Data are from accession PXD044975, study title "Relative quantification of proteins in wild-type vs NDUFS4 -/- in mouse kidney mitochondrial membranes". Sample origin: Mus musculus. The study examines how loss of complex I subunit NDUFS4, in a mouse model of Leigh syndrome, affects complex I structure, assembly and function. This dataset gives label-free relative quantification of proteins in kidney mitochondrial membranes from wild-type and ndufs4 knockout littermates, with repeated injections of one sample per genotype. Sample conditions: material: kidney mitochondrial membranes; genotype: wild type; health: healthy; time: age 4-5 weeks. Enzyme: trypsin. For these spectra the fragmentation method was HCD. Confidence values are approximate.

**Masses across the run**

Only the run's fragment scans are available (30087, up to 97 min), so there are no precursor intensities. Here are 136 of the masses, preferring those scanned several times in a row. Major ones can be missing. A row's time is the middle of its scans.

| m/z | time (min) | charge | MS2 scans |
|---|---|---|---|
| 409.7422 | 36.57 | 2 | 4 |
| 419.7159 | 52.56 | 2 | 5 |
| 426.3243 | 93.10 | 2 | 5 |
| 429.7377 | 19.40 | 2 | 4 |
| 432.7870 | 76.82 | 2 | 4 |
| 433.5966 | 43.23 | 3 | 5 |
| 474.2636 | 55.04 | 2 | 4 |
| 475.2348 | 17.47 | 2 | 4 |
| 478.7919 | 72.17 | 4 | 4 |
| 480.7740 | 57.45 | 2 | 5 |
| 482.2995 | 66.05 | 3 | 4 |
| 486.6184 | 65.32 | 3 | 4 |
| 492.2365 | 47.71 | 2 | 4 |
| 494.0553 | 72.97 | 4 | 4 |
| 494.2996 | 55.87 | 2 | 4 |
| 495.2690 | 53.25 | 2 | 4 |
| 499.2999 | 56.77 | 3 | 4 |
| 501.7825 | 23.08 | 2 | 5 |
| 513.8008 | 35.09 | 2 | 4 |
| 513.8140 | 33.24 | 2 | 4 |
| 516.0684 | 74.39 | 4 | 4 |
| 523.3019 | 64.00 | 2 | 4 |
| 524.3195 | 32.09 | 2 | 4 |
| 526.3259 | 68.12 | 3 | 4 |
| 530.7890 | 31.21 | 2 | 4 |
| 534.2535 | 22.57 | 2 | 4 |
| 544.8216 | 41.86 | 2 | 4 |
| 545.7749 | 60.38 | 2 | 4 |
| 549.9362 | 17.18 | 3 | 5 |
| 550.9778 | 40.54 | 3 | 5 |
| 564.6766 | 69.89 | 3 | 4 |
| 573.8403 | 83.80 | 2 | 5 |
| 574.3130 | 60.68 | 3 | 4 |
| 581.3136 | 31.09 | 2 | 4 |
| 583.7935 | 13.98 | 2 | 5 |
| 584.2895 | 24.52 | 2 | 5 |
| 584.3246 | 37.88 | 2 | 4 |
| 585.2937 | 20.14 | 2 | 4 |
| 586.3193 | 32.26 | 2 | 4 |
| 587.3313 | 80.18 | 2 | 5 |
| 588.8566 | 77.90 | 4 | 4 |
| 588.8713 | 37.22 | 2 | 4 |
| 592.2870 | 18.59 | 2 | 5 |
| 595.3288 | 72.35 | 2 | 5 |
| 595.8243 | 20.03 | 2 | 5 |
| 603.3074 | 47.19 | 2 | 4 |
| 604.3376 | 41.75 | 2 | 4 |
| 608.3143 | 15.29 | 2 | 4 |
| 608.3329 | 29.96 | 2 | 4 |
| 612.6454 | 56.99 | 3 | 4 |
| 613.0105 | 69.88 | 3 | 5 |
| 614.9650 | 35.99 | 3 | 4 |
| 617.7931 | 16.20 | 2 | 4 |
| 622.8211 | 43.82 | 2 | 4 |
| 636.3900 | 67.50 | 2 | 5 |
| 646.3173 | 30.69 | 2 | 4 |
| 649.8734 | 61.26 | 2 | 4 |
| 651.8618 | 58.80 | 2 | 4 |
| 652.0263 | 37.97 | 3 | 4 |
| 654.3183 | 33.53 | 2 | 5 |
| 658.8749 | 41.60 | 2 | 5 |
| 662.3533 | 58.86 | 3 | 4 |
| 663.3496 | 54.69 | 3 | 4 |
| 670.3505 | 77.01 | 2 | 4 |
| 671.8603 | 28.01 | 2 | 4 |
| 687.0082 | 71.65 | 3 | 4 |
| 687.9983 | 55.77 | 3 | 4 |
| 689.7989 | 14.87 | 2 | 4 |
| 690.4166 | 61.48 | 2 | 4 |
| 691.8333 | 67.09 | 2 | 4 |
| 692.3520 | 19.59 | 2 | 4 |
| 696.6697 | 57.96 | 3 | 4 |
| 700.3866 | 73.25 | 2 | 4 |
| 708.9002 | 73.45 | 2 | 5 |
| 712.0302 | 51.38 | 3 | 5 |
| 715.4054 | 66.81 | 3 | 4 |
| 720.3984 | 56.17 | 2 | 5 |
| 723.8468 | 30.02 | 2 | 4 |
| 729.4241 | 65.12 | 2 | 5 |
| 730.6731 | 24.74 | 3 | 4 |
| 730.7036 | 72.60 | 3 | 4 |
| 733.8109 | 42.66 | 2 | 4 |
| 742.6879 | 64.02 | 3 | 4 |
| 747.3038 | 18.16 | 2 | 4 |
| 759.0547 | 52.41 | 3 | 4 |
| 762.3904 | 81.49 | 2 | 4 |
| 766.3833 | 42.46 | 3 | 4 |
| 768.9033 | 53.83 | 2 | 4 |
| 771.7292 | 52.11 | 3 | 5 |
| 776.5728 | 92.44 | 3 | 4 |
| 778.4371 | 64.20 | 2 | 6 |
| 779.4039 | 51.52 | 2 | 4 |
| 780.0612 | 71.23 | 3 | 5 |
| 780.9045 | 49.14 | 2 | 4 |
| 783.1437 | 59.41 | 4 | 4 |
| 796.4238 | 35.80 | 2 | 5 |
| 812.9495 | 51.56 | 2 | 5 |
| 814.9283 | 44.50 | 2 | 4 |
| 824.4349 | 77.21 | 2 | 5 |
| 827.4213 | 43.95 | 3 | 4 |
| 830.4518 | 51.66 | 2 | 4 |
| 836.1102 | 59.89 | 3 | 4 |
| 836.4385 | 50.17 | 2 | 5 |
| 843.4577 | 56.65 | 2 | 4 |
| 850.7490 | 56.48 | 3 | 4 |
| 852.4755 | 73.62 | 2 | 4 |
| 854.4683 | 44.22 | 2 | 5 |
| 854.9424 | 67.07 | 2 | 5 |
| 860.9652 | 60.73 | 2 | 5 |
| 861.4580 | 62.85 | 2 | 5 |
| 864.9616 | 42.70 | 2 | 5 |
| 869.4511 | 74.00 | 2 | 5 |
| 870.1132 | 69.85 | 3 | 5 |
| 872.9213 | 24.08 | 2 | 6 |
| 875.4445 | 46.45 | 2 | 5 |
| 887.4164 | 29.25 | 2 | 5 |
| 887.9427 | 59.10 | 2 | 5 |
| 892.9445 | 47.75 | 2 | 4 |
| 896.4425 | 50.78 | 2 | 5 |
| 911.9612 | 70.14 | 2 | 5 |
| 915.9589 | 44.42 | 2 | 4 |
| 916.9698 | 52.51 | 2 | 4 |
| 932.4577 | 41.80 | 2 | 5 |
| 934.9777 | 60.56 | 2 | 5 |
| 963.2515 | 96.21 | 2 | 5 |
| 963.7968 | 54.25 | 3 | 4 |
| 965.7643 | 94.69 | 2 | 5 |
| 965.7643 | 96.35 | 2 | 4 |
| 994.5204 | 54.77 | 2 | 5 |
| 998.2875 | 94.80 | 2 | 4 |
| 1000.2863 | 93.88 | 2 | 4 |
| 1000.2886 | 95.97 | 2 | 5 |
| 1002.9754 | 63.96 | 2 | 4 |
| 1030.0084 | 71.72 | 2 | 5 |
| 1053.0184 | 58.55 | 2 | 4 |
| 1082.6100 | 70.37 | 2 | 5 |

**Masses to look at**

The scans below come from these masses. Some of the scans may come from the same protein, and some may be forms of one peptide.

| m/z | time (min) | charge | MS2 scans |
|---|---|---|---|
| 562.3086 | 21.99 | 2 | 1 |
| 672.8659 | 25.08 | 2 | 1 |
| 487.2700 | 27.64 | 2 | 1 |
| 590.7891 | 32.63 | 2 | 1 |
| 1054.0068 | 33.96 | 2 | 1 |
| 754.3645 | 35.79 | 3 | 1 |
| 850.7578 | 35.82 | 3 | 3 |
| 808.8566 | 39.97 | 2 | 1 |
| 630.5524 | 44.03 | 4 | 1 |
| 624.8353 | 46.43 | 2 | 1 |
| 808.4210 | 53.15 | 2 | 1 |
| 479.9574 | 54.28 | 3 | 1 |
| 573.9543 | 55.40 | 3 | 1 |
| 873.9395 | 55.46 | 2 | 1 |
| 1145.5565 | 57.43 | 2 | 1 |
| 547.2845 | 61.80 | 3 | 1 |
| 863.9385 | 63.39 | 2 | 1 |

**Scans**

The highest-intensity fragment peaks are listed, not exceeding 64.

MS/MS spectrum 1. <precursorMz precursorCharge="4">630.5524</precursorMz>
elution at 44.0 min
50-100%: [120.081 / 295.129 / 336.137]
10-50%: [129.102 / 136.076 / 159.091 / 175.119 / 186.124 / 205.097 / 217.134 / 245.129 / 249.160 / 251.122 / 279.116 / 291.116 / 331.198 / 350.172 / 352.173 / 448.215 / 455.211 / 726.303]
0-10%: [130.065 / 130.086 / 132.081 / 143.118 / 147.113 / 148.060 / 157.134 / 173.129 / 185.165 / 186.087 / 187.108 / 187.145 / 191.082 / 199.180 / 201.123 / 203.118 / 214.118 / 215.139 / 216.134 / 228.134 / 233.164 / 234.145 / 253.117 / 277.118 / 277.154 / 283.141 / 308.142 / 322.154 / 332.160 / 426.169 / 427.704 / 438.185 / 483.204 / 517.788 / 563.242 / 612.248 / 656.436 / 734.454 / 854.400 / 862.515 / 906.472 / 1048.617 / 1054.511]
Interpreted peaks: 175.119 y1+ +R; 448.215 y4+ +GTD; 563.242 y5+ +D; 726.303 y6+ +Y; 854.400 y7+ +K; 427.704 y7++; 1054.511 y9+ +SI; 352.173 y9+++; 277.154 b2+ +IY; 249.160 a2+; 136.076 Imm-Y; 159.091 Imm-W
Candidate: IYWSDSKEDVIESIKYDGTDR
Reliability: probable
From: Low-density lipoprotein receptor-related protein 2 (Lrp2, A2ARV4)

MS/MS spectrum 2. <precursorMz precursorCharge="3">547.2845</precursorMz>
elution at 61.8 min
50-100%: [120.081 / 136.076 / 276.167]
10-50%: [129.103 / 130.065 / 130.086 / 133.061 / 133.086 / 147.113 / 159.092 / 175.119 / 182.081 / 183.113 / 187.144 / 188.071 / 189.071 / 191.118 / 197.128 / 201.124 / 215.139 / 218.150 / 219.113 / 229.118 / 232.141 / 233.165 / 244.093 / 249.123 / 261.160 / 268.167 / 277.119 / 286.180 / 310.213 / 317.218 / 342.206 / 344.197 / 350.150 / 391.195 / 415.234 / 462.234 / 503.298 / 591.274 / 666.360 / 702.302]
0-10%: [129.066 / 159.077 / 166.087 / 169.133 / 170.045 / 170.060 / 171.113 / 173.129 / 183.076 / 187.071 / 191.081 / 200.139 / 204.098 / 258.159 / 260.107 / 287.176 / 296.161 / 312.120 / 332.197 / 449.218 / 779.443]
Interpreted peaks: 147.113 y1+ +K; 218.150 y2+ +A; 317.218 y3+ +V; 503.298 y4+ +W; 666.360 y5+ +Y; 779.443 y6+ +L; 229.118 b2+ +LD; 342.206 b3+ +I; 129.103 y1-H2O+; 130.086 y1-NH3+; 200.139 y2-H2O+; 201.124 a2+; 449.218 internal YWV; 120.081 Imm-F; 136.076 Imm-Y; 159.092 Imm-W
Candidate: LDIFEDQLYWVAK
Reliability: confident
From: Low-density lipoprotein receptor-related protein 2 (Lrp2, A2ARV4)

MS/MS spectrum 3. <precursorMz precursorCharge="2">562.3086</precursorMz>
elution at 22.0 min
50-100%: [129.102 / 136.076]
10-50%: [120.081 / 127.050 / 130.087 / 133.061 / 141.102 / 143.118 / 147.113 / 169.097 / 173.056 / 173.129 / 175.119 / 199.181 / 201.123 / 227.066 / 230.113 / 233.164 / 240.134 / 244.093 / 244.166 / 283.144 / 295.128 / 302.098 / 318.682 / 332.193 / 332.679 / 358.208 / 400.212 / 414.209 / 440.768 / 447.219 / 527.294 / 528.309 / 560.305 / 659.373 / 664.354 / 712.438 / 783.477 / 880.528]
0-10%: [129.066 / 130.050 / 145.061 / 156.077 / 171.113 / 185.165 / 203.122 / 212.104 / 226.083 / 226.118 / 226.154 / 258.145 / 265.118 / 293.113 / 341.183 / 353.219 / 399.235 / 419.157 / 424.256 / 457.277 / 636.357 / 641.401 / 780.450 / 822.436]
Interpreted peaks: 147.113 y1+ +K; 244.166 y2+ +P; 358.208 y3+ +N; 457.277 y4+ +V; 528.309 y5+ +A; 641.401 y6+ +I; 712.438 y7+ +A; 783.477 y8+ +A; 880.528 y9+ +P; 440.768 y9++; 244.093 b2+ +DQ; 129.102 y1-H2O+; 130.087 y1-NH3+; 226.154 y2-H2O+; 341.183 y3-NH3+; 226.083 b2-H2O+; 227.066 b2-NH3+; 240.134 internal PAA; 353.219 internal PAAI; 424.256 internal PAAIA
Candidate: DQPAAIAVNPK
Reliability: confident
From: Low-density lipoprotein receptor-related protein 2 (Lrp2, A2ARV4)

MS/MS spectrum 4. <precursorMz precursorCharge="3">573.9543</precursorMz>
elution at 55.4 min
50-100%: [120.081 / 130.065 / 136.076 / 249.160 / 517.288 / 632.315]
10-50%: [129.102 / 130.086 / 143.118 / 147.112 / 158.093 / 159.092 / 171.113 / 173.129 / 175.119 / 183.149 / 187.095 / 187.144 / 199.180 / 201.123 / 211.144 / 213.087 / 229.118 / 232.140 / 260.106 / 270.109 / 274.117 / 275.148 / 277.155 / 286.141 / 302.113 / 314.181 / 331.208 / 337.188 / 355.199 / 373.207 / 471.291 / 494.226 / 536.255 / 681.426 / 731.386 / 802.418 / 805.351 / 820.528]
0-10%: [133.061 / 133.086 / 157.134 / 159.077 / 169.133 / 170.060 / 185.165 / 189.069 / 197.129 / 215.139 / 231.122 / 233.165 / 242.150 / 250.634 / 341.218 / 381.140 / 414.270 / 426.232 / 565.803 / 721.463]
Interpreted peaks: 175.119 y1+ +R; 232.140 y2+ +G; 331.208 y3+ +V; 517.288 y4+ +W; 632.315 y5+ +D; 731.386 y6+ +V; 802.418 y7+ +A; 277.155 b2+ +YL; 536.255 b4+ +MQ; 805.351 b7+ +PDG; 158.093 y1-NH3+; 314.181 y3-NH3+; 250.634 y4-NH3++; 249.160 a2+; 143.118 internal GL-CO; 171.113 internal GL; 213.087 internal PD; 242.150 internal GLA; 260.106 internal MQ; 270.109 internal PDG; 274.117 internal DW-CO; 286.141 internal DGL; 302.113 internal DW; 341.218 internal GLAV; 136.076 Imm-Y; 159.092 Imm-W
Candidate: YLMQPDGLAVDWVGR
Reliability: confident
From: Low-density lipoprotein receptor-related protein 2 (Lrp2, A2ARV4)

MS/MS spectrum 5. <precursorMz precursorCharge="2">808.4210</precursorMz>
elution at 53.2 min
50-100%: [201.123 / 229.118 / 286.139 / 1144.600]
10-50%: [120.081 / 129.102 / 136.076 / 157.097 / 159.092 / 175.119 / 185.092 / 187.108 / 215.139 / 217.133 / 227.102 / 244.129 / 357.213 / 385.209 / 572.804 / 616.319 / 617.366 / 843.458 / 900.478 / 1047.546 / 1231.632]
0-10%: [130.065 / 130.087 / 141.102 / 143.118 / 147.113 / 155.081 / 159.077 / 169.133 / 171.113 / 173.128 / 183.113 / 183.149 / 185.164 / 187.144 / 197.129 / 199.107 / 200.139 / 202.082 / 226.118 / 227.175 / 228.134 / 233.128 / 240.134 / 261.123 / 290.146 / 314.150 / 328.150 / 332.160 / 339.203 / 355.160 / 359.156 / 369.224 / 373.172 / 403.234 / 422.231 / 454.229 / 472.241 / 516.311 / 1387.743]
Interpreted peaks: 175.119 y1+ +R; 290.146 y2+ +D; 403.234 y3+ +I; 516.311 y4+ +I; 617.366 y5+ +T; 843.458 y7+ +PE; 422.231 y7++; 900.478 y8+ +G; 1047.546 y9+ +F; 1144.600 y10+ +P; 572.804 y10++; 1231.632 y11+ +S; 616.319 y11++; 229.118 b2+ +DI; 286.139 b3+ +G; 385.209 b4+ +V; 472.241 b5+ +S; 454.229 b5-H2O+; 201.123 a2+; 357.213 a4+; 129.102 internal GV-CO; 143.118 internal IG-CO; 155.081 internal GP; 157.097 internal GV; 171.113 internal IG; 185.092 internal SP; 187.108 internal VS; 187.144 internal TI-CO; 197.129 internal TI-H2O; 199.107 internal PE-CO; 215.139 internal TI; 226.118 internal GVS-H2O; 227.102 internal PE; 227.175 internal II; 244.129 internal GVS; 314.150 internal SPF-H2O; 328.150 internal PET; 332.160 internal SPF; 120.081 Imm-F
Candidate: DIGVSPFGPETIIDR
Reliability: confident
From: Low-density lipoprotein receptor-related protein 2 (Lrp2, A2ARV4)

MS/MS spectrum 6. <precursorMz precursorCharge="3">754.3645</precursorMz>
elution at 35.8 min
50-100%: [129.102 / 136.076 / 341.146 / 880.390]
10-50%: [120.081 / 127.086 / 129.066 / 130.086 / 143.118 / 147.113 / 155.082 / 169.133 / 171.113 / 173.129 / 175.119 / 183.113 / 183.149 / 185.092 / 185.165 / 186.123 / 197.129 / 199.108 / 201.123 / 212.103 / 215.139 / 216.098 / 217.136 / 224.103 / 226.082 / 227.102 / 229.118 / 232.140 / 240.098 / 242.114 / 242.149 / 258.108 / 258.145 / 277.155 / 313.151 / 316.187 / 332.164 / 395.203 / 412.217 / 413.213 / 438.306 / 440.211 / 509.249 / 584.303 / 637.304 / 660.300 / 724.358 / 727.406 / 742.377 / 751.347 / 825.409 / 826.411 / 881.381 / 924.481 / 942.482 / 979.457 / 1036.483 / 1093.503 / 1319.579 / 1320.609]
Interpreted peaks: 175.119 y1+ +R; 232.140 y2+ +G; 395.203 y3+ +Y; 509.249 y4+ +N; 637.304 y5+ +Q; 751.347 y6+ +N; 880.390 y7+ +E; 979.457 y8+ +V; 1093.503 y9+ +N; 660.300 y11++ +PE; 155.082 b2+ +GP; 242.114 b3+ +S; 742.377 b8+; 942.482 b10+ +TV; 224.103 b3-H2O+; 724.358 b8-H2O+; 825.409 b9-H2O+; 924.481 b10-H2O+; 127.086 a2+; 341.146 internal PEN; 440.211 internal VPEN; 136.076 Imm-Y; 826.411 b9-H2O+ isotope
Candidate: GPSVSSQVTVPENVENQNYGR
Reliability: confident
From: Low-density lipoprotein receptor-related protein 2 (Lrp2, A2ARV4)

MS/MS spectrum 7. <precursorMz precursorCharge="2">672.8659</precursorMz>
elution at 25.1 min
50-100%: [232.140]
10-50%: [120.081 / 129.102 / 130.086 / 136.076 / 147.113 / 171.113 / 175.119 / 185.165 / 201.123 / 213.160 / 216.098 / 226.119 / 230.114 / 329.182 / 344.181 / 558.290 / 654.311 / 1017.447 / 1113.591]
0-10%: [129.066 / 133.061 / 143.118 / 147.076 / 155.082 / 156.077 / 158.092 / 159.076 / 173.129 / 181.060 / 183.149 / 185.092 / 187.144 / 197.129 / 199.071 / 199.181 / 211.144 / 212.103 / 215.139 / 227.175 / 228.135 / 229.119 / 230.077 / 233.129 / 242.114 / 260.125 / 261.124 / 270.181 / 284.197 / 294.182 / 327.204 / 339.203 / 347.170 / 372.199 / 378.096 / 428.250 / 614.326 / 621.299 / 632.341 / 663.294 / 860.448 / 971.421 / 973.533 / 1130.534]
Interpreted peaks: 175.119 y1+ +R; 232.140 y2+ +G; 347.170 y3+ +D; 632.341 y6+ +ATL; 860.448 y8+ +EV; 973.533 y9+ +I; 216.098 b2+ +SQ; 372.199 b3+ +R; 614.326 b5+ +IE; 1113.591 b10+; 158.092 y1-NH3+; 199.071 b2-NH3+
Candidate: SQRIEVATLDGR
Reliability: confident
From: Low-density lipoprotein receptor-related protein 2 (Lrp2, A2ARV4)

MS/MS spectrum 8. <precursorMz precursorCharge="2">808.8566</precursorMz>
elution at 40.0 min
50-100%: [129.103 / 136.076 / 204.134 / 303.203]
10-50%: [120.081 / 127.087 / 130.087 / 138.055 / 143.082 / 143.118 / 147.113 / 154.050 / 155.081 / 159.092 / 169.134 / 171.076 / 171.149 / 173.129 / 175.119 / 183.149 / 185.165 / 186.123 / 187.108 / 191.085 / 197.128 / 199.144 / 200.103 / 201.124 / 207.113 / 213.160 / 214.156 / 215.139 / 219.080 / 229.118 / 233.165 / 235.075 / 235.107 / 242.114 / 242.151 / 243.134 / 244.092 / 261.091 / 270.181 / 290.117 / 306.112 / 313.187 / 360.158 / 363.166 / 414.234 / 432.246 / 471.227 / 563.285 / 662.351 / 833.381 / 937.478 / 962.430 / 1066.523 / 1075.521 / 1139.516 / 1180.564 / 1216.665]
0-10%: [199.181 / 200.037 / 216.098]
Interpreted peaks: 147.113 y1+ +K; 204.134 y2+ +G; 303.203 y3+ +V; 432.246 y4+ +E; 563.285 y5+ +M; 662.351 y6+ +V; 937.478 y8+ +QF; 1066.523 y9+ +E; 1180.564 y10+ +N; 219.080 b2+ +SM; 290.117 b3+ +A; 129.103 y1-H2O+; 130.087 y1-NH3+; 186.123 y2-H2O+; 187.108 y2-NH3+; 414.234 y4-H2O+; 191.085 a2+; 360.158 internal VME; 120.081 Imm-F
Candidate: SMAM[+15.9949]NEQFVMEVGK
Reliability: likely
Other possibilities: SM[+15.9949]AMNEQFVMEVGK, unlikely
The peaks do not settle the modification site.
From: Low-density lipoprotein receptor-related protein 2 (Lrp2, A2ARV4)

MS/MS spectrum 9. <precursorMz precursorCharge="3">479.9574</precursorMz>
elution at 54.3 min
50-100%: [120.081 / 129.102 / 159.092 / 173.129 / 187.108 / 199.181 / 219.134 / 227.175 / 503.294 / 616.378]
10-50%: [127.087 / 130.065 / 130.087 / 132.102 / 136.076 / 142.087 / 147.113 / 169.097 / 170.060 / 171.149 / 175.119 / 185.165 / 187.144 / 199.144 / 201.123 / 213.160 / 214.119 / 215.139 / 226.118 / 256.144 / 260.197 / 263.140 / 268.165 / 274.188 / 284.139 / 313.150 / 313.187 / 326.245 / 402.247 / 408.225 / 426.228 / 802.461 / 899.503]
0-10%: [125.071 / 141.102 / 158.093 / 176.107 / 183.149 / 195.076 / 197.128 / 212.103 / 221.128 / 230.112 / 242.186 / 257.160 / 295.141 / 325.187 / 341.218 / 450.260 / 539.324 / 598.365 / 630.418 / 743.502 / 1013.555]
Interpreted peaks: 175.119 y1+ +R; 274.188 y2+ +V; 402.247 y3+ +Q; 503.294 y4+ +T; 616.378 y5+ +L; 802.461 y6+ +W; 450.260 y7++ +P; 1013.555 y8+ +N; 227.175 b2+ +LL; 326.245 b3+ +V; 158.093 y1-NH3+; 257.160 y2-NH3+; 598.365 y5-H2O+; 199.181 a2+; 313.187 internal VVN; 159.092 Imm-W
Candidate: LLVVNPWLTQVR
Reliability: confident
From: Low-density lipoprotein receptor-related protein 2 (Lrp2, A2ARV4)

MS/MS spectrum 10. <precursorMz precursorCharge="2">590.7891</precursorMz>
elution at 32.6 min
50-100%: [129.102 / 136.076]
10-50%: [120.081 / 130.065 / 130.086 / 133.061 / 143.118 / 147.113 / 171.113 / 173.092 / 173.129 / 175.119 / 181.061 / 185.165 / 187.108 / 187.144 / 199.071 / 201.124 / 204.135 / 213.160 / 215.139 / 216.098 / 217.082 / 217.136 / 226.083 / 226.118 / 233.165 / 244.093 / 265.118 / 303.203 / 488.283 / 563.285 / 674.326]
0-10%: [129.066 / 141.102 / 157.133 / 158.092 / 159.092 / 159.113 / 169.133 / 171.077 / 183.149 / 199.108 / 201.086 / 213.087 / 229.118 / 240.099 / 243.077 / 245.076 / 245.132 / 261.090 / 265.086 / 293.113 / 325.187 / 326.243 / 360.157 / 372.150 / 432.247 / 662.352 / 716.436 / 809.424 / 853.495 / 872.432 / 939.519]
Interpreted peaks: 147.113 y1+ +K; 204.135 y2+ +G; 303.203 y3+ +V; 432.247 y4+ +E; 563.285 y5+ +M; 662.352 y6+ +V; 809.424 y7+ +F; 244.093 b2+ +NE; 372.150 b3+ +Q; 129.102 y1-H2O+; 130.086 y1-NH3+; 187.108 y2-NH3+; 226.083 b2-H2O+; 216.098 a2+; 360.157 internal VME; 120.081 Imm-F
Candidate: NEQFVMEVGK
Reliability: confident
From: Low-density lipoprotein receptor-related protein 2 (Lrp2, A2ARV4)

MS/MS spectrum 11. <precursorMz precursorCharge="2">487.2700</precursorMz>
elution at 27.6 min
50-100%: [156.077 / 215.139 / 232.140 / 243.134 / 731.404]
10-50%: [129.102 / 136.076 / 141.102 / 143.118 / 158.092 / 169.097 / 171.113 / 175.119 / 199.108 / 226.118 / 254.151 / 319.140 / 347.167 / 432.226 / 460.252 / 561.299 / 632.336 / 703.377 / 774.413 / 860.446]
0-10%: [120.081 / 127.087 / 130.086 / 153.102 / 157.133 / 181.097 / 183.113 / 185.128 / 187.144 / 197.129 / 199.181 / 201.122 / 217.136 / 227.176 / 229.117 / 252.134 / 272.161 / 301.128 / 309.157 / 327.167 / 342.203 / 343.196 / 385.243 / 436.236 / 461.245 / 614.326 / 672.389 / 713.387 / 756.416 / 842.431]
Compared with scan 7, the neutral mass is about 371.19 Da lighter. The peaks in common include that scan's y1+, y2+, y3+, y6+ and y8+. Moved by the same mass: that scan's b5+ to 243.134 (b2+ here).
Interpreted peaks: 175.119 y1+ +R; 232.140 y2+ +G; 347.167 y3+ +D; 460.252 y4+ +L; 561.299 y5+ +T; 632.336 y6+ +A; 731.404 y7+ +V; 860.446 y8+ +E; 243.134 b2+ +IE; 342.203 b3+ +V; 158.092 y1-NH3+; 614.326 y6-H2O+; 713.387 y7-H2O+; 842.431 y8-H2O+; 215.139 a2+; 143.118 internal VA-CO; 171.113 internal VA; 201.122 internal EV-CO; 229.117 internal EV; 254.151 internal VAT-H2O; 272.161 internal VAT; 385.243 internal VATL
Candidate: IEVATLDGR
Reliability: confident
From: Low-density lipoprotein receptor-related protein 2 (Lrp2, A2ARV4)

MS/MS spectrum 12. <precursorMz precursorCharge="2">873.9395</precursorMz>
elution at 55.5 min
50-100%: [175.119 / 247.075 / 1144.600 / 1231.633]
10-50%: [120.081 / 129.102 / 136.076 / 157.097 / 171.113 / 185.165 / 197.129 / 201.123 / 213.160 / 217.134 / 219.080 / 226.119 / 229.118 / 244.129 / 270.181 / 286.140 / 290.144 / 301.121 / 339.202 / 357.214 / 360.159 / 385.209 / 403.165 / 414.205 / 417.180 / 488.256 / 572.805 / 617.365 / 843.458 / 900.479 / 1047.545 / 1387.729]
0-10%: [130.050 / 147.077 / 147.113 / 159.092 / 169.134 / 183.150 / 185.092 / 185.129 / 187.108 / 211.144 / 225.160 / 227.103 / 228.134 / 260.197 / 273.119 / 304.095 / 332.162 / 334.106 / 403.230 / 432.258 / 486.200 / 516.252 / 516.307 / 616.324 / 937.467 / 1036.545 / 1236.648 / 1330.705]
Compared with scan 5, the neutral mass is about 131.04 Da heavier. The peaks in common include scan 5's y5+, y7+, y8+, y9+, y10+, y10++, y11+ and y11++. Shifted by that mass: that scan's b2+ to 360.159 (b3+ here), b3+ to 417.180 (b4+ here), b4+ to 516.252 (b5+ here).
Interpreted peaks: 175.119 y1+ +R; 290.144 y2+ +D; 403.230 y3+ +I; 617.365 y5+ +TI; 843.458 y7+ +PE; 900.479 y8+ +G; 1047.545 y9+ +F; 1144.600 y10+ +P; 572.805 y10++; 1231.633 y11+ +S; 616.324 y11++; 1330.705 y12+ +V; 1387.729 y13+ +G; 247.075 b2+ +MD; 360.159 b3+ +I; 417.180 b4+ +G; 516.252 b5+ +V; 273.119 y2-NH3+; 219.080 a2+; 332.162 a3+; 488.256 a5+; 129.102 internal GV-CO; 157.097 internal GV; 171.113 internal IG; 185.092 internal SP; 187.108 internal VS; 201.123 internal DI-CO; 226.119 internal GVS-H2O; 227.103 internal PE; 229.118 internal DI; 244.129 internal GVS; 270.181 internal IGV; 286.140 internal DIG; 357.214 internal IGVS; 385.209 internal DIGV; 120.081 Imm-F
Candidate: MDIGVSPFGPETIIDR
Reliability: confident
From: Low-density lipoprotein receptor-related protein 2 (Lrp2, A2ARV4)

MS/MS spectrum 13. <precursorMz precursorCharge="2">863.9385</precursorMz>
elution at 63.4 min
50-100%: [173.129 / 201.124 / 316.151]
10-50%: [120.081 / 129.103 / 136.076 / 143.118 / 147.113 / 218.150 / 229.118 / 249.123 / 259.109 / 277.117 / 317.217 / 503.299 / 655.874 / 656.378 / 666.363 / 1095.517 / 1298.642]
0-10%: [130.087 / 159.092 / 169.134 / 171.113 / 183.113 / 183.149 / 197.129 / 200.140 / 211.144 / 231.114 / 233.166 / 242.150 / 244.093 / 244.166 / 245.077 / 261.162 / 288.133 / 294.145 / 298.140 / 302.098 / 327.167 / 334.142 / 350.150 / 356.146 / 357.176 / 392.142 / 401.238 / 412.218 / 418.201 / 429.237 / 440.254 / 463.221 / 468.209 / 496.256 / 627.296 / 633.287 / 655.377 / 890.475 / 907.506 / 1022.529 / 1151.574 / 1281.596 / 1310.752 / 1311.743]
Against scan 2, the neutral mass is about 87.03 Da heavier. The peaks in common include scan 2's y1+, y2+, y3+, y4+ and y5+. Moved by the same mass: that scan's b2+ to 316.151 (b3+ here), b3+ to 429.237 (b4+ here).
Interpreted peaks: 147.113 y1+ +K; 218.150 y2+ +A; 317.217 y3+ +V; 503.299 y4+ +W; 666.363 y5+ +Y; 907.506 y7+ +QL; 1022.529 y8+ +D; 1151.574 y9+ +E; 1298.642 y10+ +F; 201.124 b2+ +SL; 316.151 b3+ +D; 429.237 b4+ +I; 129.103 y1-H2O+; 130.087 y1-NH3+; 200.140 y2-H2O+; 890.475 y7-NH3+; 183.113 b2-H2O+; 298.140 b3-H2O+; 173.129 a2+; 401.238 a4+; 143.118 internal VA-CO; 171.113 internal VA; 229.118 internal LD; 233.166 internal IF-CO; 242.150 internal QL; 244.093 internal DQ; 245.077 internal ED; 249.123 internal FE-CO; 259.109 internal FE-H2O; 261.162 internal IF; 277.117 internal FE; 350.150 internal YW; 357.176 internal DQL; 120.081 Imm-F; 136.076 Imm-Y; 159.092 Imm-W
Candidate: SLDIFEDQLYWVAK
Reliability: confident
From: Low-density lipoprotein receptor-related protein 2 (Lrp2, A2ARV4)

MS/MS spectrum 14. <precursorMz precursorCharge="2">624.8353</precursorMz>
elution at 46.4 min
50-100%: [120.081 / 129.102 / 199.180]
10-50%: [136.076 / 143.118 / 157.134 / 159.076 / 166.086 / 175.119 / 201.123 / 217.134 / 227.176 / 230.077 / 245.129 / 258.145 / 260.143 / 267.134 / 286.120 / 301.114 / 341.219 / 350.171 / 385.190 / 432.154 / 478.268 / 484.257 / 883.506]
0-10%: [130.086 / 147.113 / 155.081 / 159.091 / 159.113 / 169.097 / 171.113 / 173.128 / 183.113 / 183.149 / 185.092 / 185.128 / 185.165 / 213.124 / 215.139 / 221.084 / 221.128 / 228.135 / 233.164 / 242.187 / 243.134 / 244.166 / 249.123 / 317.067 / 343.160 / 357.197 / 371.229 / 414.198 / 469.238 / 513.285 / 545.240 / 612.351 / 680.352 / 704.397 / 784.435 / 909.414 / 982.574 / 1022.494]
Interpreted peaks: 350.171 y3+ +PFS; 478.268 y4+ +K; 680.352 y6+ +AM; 909.414 y8+ +ND; 1022.494 y9+ +I; 227.176 b2+ +LI; 199.180 a2+; 301.114 internal NDA; 341.219 internal IIN; 343.160 internal IND; 357.197 internal MKP; 414.198 internal INDA; 432.154 internal NDAM; 120.081 Imm-F
Candidate: LIINDAMKPFS
Reliability: likely
From: Low-density lipoprotein receptor-related protein 2 (Lrp2, A2ARV4), if the peptide is right

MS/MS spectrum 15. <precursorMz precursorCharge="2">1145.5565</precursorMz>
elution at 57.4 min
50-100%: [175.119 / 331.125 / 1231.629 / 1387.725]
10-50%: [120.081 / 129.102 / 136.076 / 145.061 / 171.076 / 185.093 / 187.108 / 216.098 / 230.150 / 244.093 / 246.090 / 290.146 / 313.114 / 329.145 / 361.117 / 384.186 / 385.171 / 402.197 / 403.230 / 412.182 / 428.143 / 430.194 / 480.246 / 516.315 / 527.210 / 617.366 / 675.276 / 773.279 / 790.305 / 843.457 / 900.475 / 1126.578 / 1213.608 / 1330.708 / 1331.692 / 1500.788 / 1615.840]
Compared with scan 12, this peptide measures about 543.23 Da heavier. Recurring here: scan 12's y2+, y3+, y5+, y7+, y8+, y11+, y12+ and y13+. Moved by the same mass: that scan's b2+ to 790.305 (b8+ here).
Interpreted peaks: 175.119 y1+ +R; 290.146 y2+ +D; 403.230 y3+ +I; 516.315 y4+ +I; 617.366 y5+ +T; 843.457 y7+ +PE; 900.475 y8+ +G; 1231.629 y11+ +SPF; 1330.708 y12+ +V; 1387.725 y13+ +G; 1615.840 y15+ +DI; 145.061 b2+ +SG; 216.098 b3+ +A; 331.125 b4+ +D; 430.194 b5+ +V; 675.276 b7+ +NM; 790.305 b8+ +D; 1126.578 y10-H2O+; 313.114 b4-H2O+; 412.182 b5-H2O+; 527.210 b6-NH3+; 773.279 b8-NH3+; 402.197 a5+; 185.093 internal SP; 187.108 internal VS; 244.093 internal GAD; 246.090 internal NM; 329.145 internal DVN; 361.117 internal NMD; 385.171 internal GPET; 120.081 Imm-F
Candidate: SGADVNMDIGVSPFGPETIIDR
Reliability: confident
From: Low-density lipoprotein receptor-related protein 2 (Lrp2, A2ARV4)

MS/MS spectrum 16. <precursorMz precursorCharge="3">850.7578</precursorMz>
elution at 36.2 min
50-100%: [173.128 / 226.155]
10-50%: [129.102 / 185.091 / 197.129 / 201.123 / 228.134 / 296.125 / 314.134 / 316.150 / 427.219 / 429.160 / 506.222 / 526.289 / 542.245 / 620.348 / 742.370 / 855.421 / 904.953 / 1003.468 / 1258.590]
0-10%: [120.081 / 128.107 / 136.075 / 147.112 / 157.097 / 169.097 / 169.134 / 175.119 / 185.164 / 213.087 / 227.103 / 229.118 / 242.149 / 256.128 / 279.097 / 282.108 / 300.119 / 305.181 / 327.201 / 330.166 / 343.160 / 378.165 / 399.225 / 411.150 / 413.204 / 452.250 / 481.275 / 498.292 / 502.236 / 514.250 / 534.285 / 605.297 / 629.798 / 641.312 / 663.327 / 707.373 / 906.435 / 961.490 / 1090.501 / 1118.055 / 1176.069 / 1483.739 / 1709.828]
Interpreted peaks: 147.112 y1+ +K; 305.181 y3+ +GT; 534.285 y5+ +TQ; 663.327 y6+ +E; 1003.468 y10+; 502.236 y10++; 1090.501 y11+ +S; 1258.590 y13+ +PA; 629.798 y13++; 1483.739 y15+ +PK; 1709.828 y17+ +PE; 855.421 y17++; 904.953 y18++ +V; 961.490 y19++ +I; 1118.055 y22++ +PSE; 201.123 b2+ +SI; 316.150 b3+ +D; 413.204 b4+ +P; 129.102 y1-H2O+; 173.128 a2+; 157.097 internal PS-CO; 169.097 internal PA; 169.134 internal VP-CO; 185.091 internal PS; 197.129 internal VP; 213.087 internal DP; 226.155 internal PK; 227.103 internal PE; 229.118 internal ID; 256.128 internal PAS; 282.108 internal DPS-H2O; 296.125 internal PSE-H2O; 300.119 internal DPS; 314.134 internal PSE; 330.166 internal SEI; 427.219 internal PSEI; 429.160 internal DPSE; 452.250 internal PEPK; 481.275 internal PKPAS; 526.289 internal PSEIV
Candidate: SIDPSEIVPEPKPASPGADETQGTK
Reliability: confident
From: Low-density lipoprotein receptor-related protein 2 (Lrp2, A2ARV4)

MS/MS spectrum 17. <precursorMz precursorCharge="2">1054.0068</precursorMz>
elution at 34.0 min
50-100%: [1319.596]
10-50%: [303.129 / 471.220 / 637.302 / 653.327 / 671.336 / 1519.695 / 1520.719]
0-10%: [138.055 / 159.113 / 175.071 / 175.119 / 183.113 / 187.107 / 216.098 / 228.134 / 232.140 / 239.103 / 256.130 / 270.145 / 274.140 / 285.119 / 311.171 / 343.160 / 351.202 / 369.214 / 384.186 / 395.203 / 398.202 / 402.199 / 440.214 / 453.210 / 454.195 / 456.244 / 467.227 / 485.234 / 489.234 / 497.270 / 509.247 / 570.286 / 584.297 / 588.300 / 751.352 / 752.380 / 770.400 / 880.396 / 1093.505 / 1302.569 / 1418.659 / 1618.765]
Against scan 6, the neutral mass is about 154.07 Da lighter. Recurring here: scan 6's y1+, y2+, y3+, y4+, y5+, y6+, y7+ and y9+. Shifted by that mass: that scan's b8+ to 588.300 (b6+ here).
Interpreted peaks: 175.119 y1+ +R; 232.140 y2+ +G; 395.203 y3+ +Y; 509.247 y4+ +N; 637.302 y5+ +Q; 751.352 y6+ +N; 880.396 y7+ +E; 1093.505 y9+ +NV; 1319.596 y11+ +PE; 1418.659 y12+ +V; 1519.695 y13+ +T; 1618.765 y14+ +V; 187.107 b2+ +SV; 274.140 b3+ +S; 489.234 b5+ +SQ; 588.300 b6+ +V; 1302.569 y11-NH3+; 256.130 b3-H2O+; 343.160 b4-H2O+; 471.220 b5-H2O+; 570.286 b6-H2O+; 671.336 b7-H2O+; 770.400 b8-H2O+; 159.113 a2+; 175.071 internal SS; 216.098 internal SQ; 228.134 internal QV; 285.119 internal SSQ-H2O; 303.129 internal SSQ; 402.199 internal VSSQ; 440.214 internal VPEN
Candidate: SVSSQVTVPENVENQNYGR
Reliability: confident
From: Low-density lipoprotein receptor-related protein 2 (Lrp2, A2ARV4)

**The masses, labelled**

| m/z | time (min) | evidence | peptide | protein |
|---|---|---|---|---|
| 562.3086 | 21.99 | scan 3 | DQPAAIAVNPK | Lrp2 |
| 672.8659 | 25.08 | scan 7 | SQRIEVATLDGR | Lrp2 |
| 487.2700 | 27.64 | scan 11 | IEVATLDGR | Lrp2 |
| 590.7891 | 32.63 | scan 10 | NEQFVMEVGK | Lrp2 |
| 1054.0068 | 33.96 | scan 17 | SVSSQVTVPENVENQNYGR | Lrp2 |
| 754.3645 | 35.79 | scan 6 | GPSVSSQVTVPENVENQNYGR | Lrp2 |
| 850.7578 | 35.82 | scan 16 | SIDPSEIVPEPKPASPGADETQGTK | Lrp2 |
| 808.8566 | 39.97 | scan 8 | SMAM[+15.9949]NEQFVMEVGK (site uncertain) | Lrp2 |
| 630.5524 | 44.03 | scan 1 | IYWSDSKEDVIESIKYDGTDR | Lrp2 |
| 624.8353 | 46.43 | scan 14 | LIINDAMKPFS (uncertain) | Lrp2, if the peptide is right |
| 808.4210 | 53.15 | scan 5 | DIGVSPFGPETIIDR | Lrp2 |
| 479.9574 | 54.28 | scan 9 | LLVVNPWLTQVR | Lrp2 |
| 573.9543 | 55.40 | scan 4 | YLMQPDGLAVDWVGR | Lrp2 |
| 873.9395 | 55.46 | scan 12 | MDIGVSPFGPETIIDR | Lrp2 |
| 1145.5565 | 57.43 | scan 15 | SGADVNMDIGVSPFGPETIIDR | Lrp2 |
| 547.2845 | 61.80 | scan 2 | LDIFEDQLYWVAK | Lrp2 |
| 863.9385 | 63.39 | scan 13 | SLDIFEDQLYWVAK | Lrp2 |

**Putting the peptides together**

- Scans 1, 2, 3, 4, 5, 6, 7, 8, 9, 10, 11, 12, 13, 15, 16 and 17: 16 peptides of Low-density lipoprotein receptor-related protein 2 (Lrp2, A2ARV4). These scans cover residues 4142-4156, 4165-4176, 4187-4197, 4246-4266, 4278-4291, 4310-4321, 4482-4517 and 4542-4587 of its 4660 residues. Scan 14 may belong here too.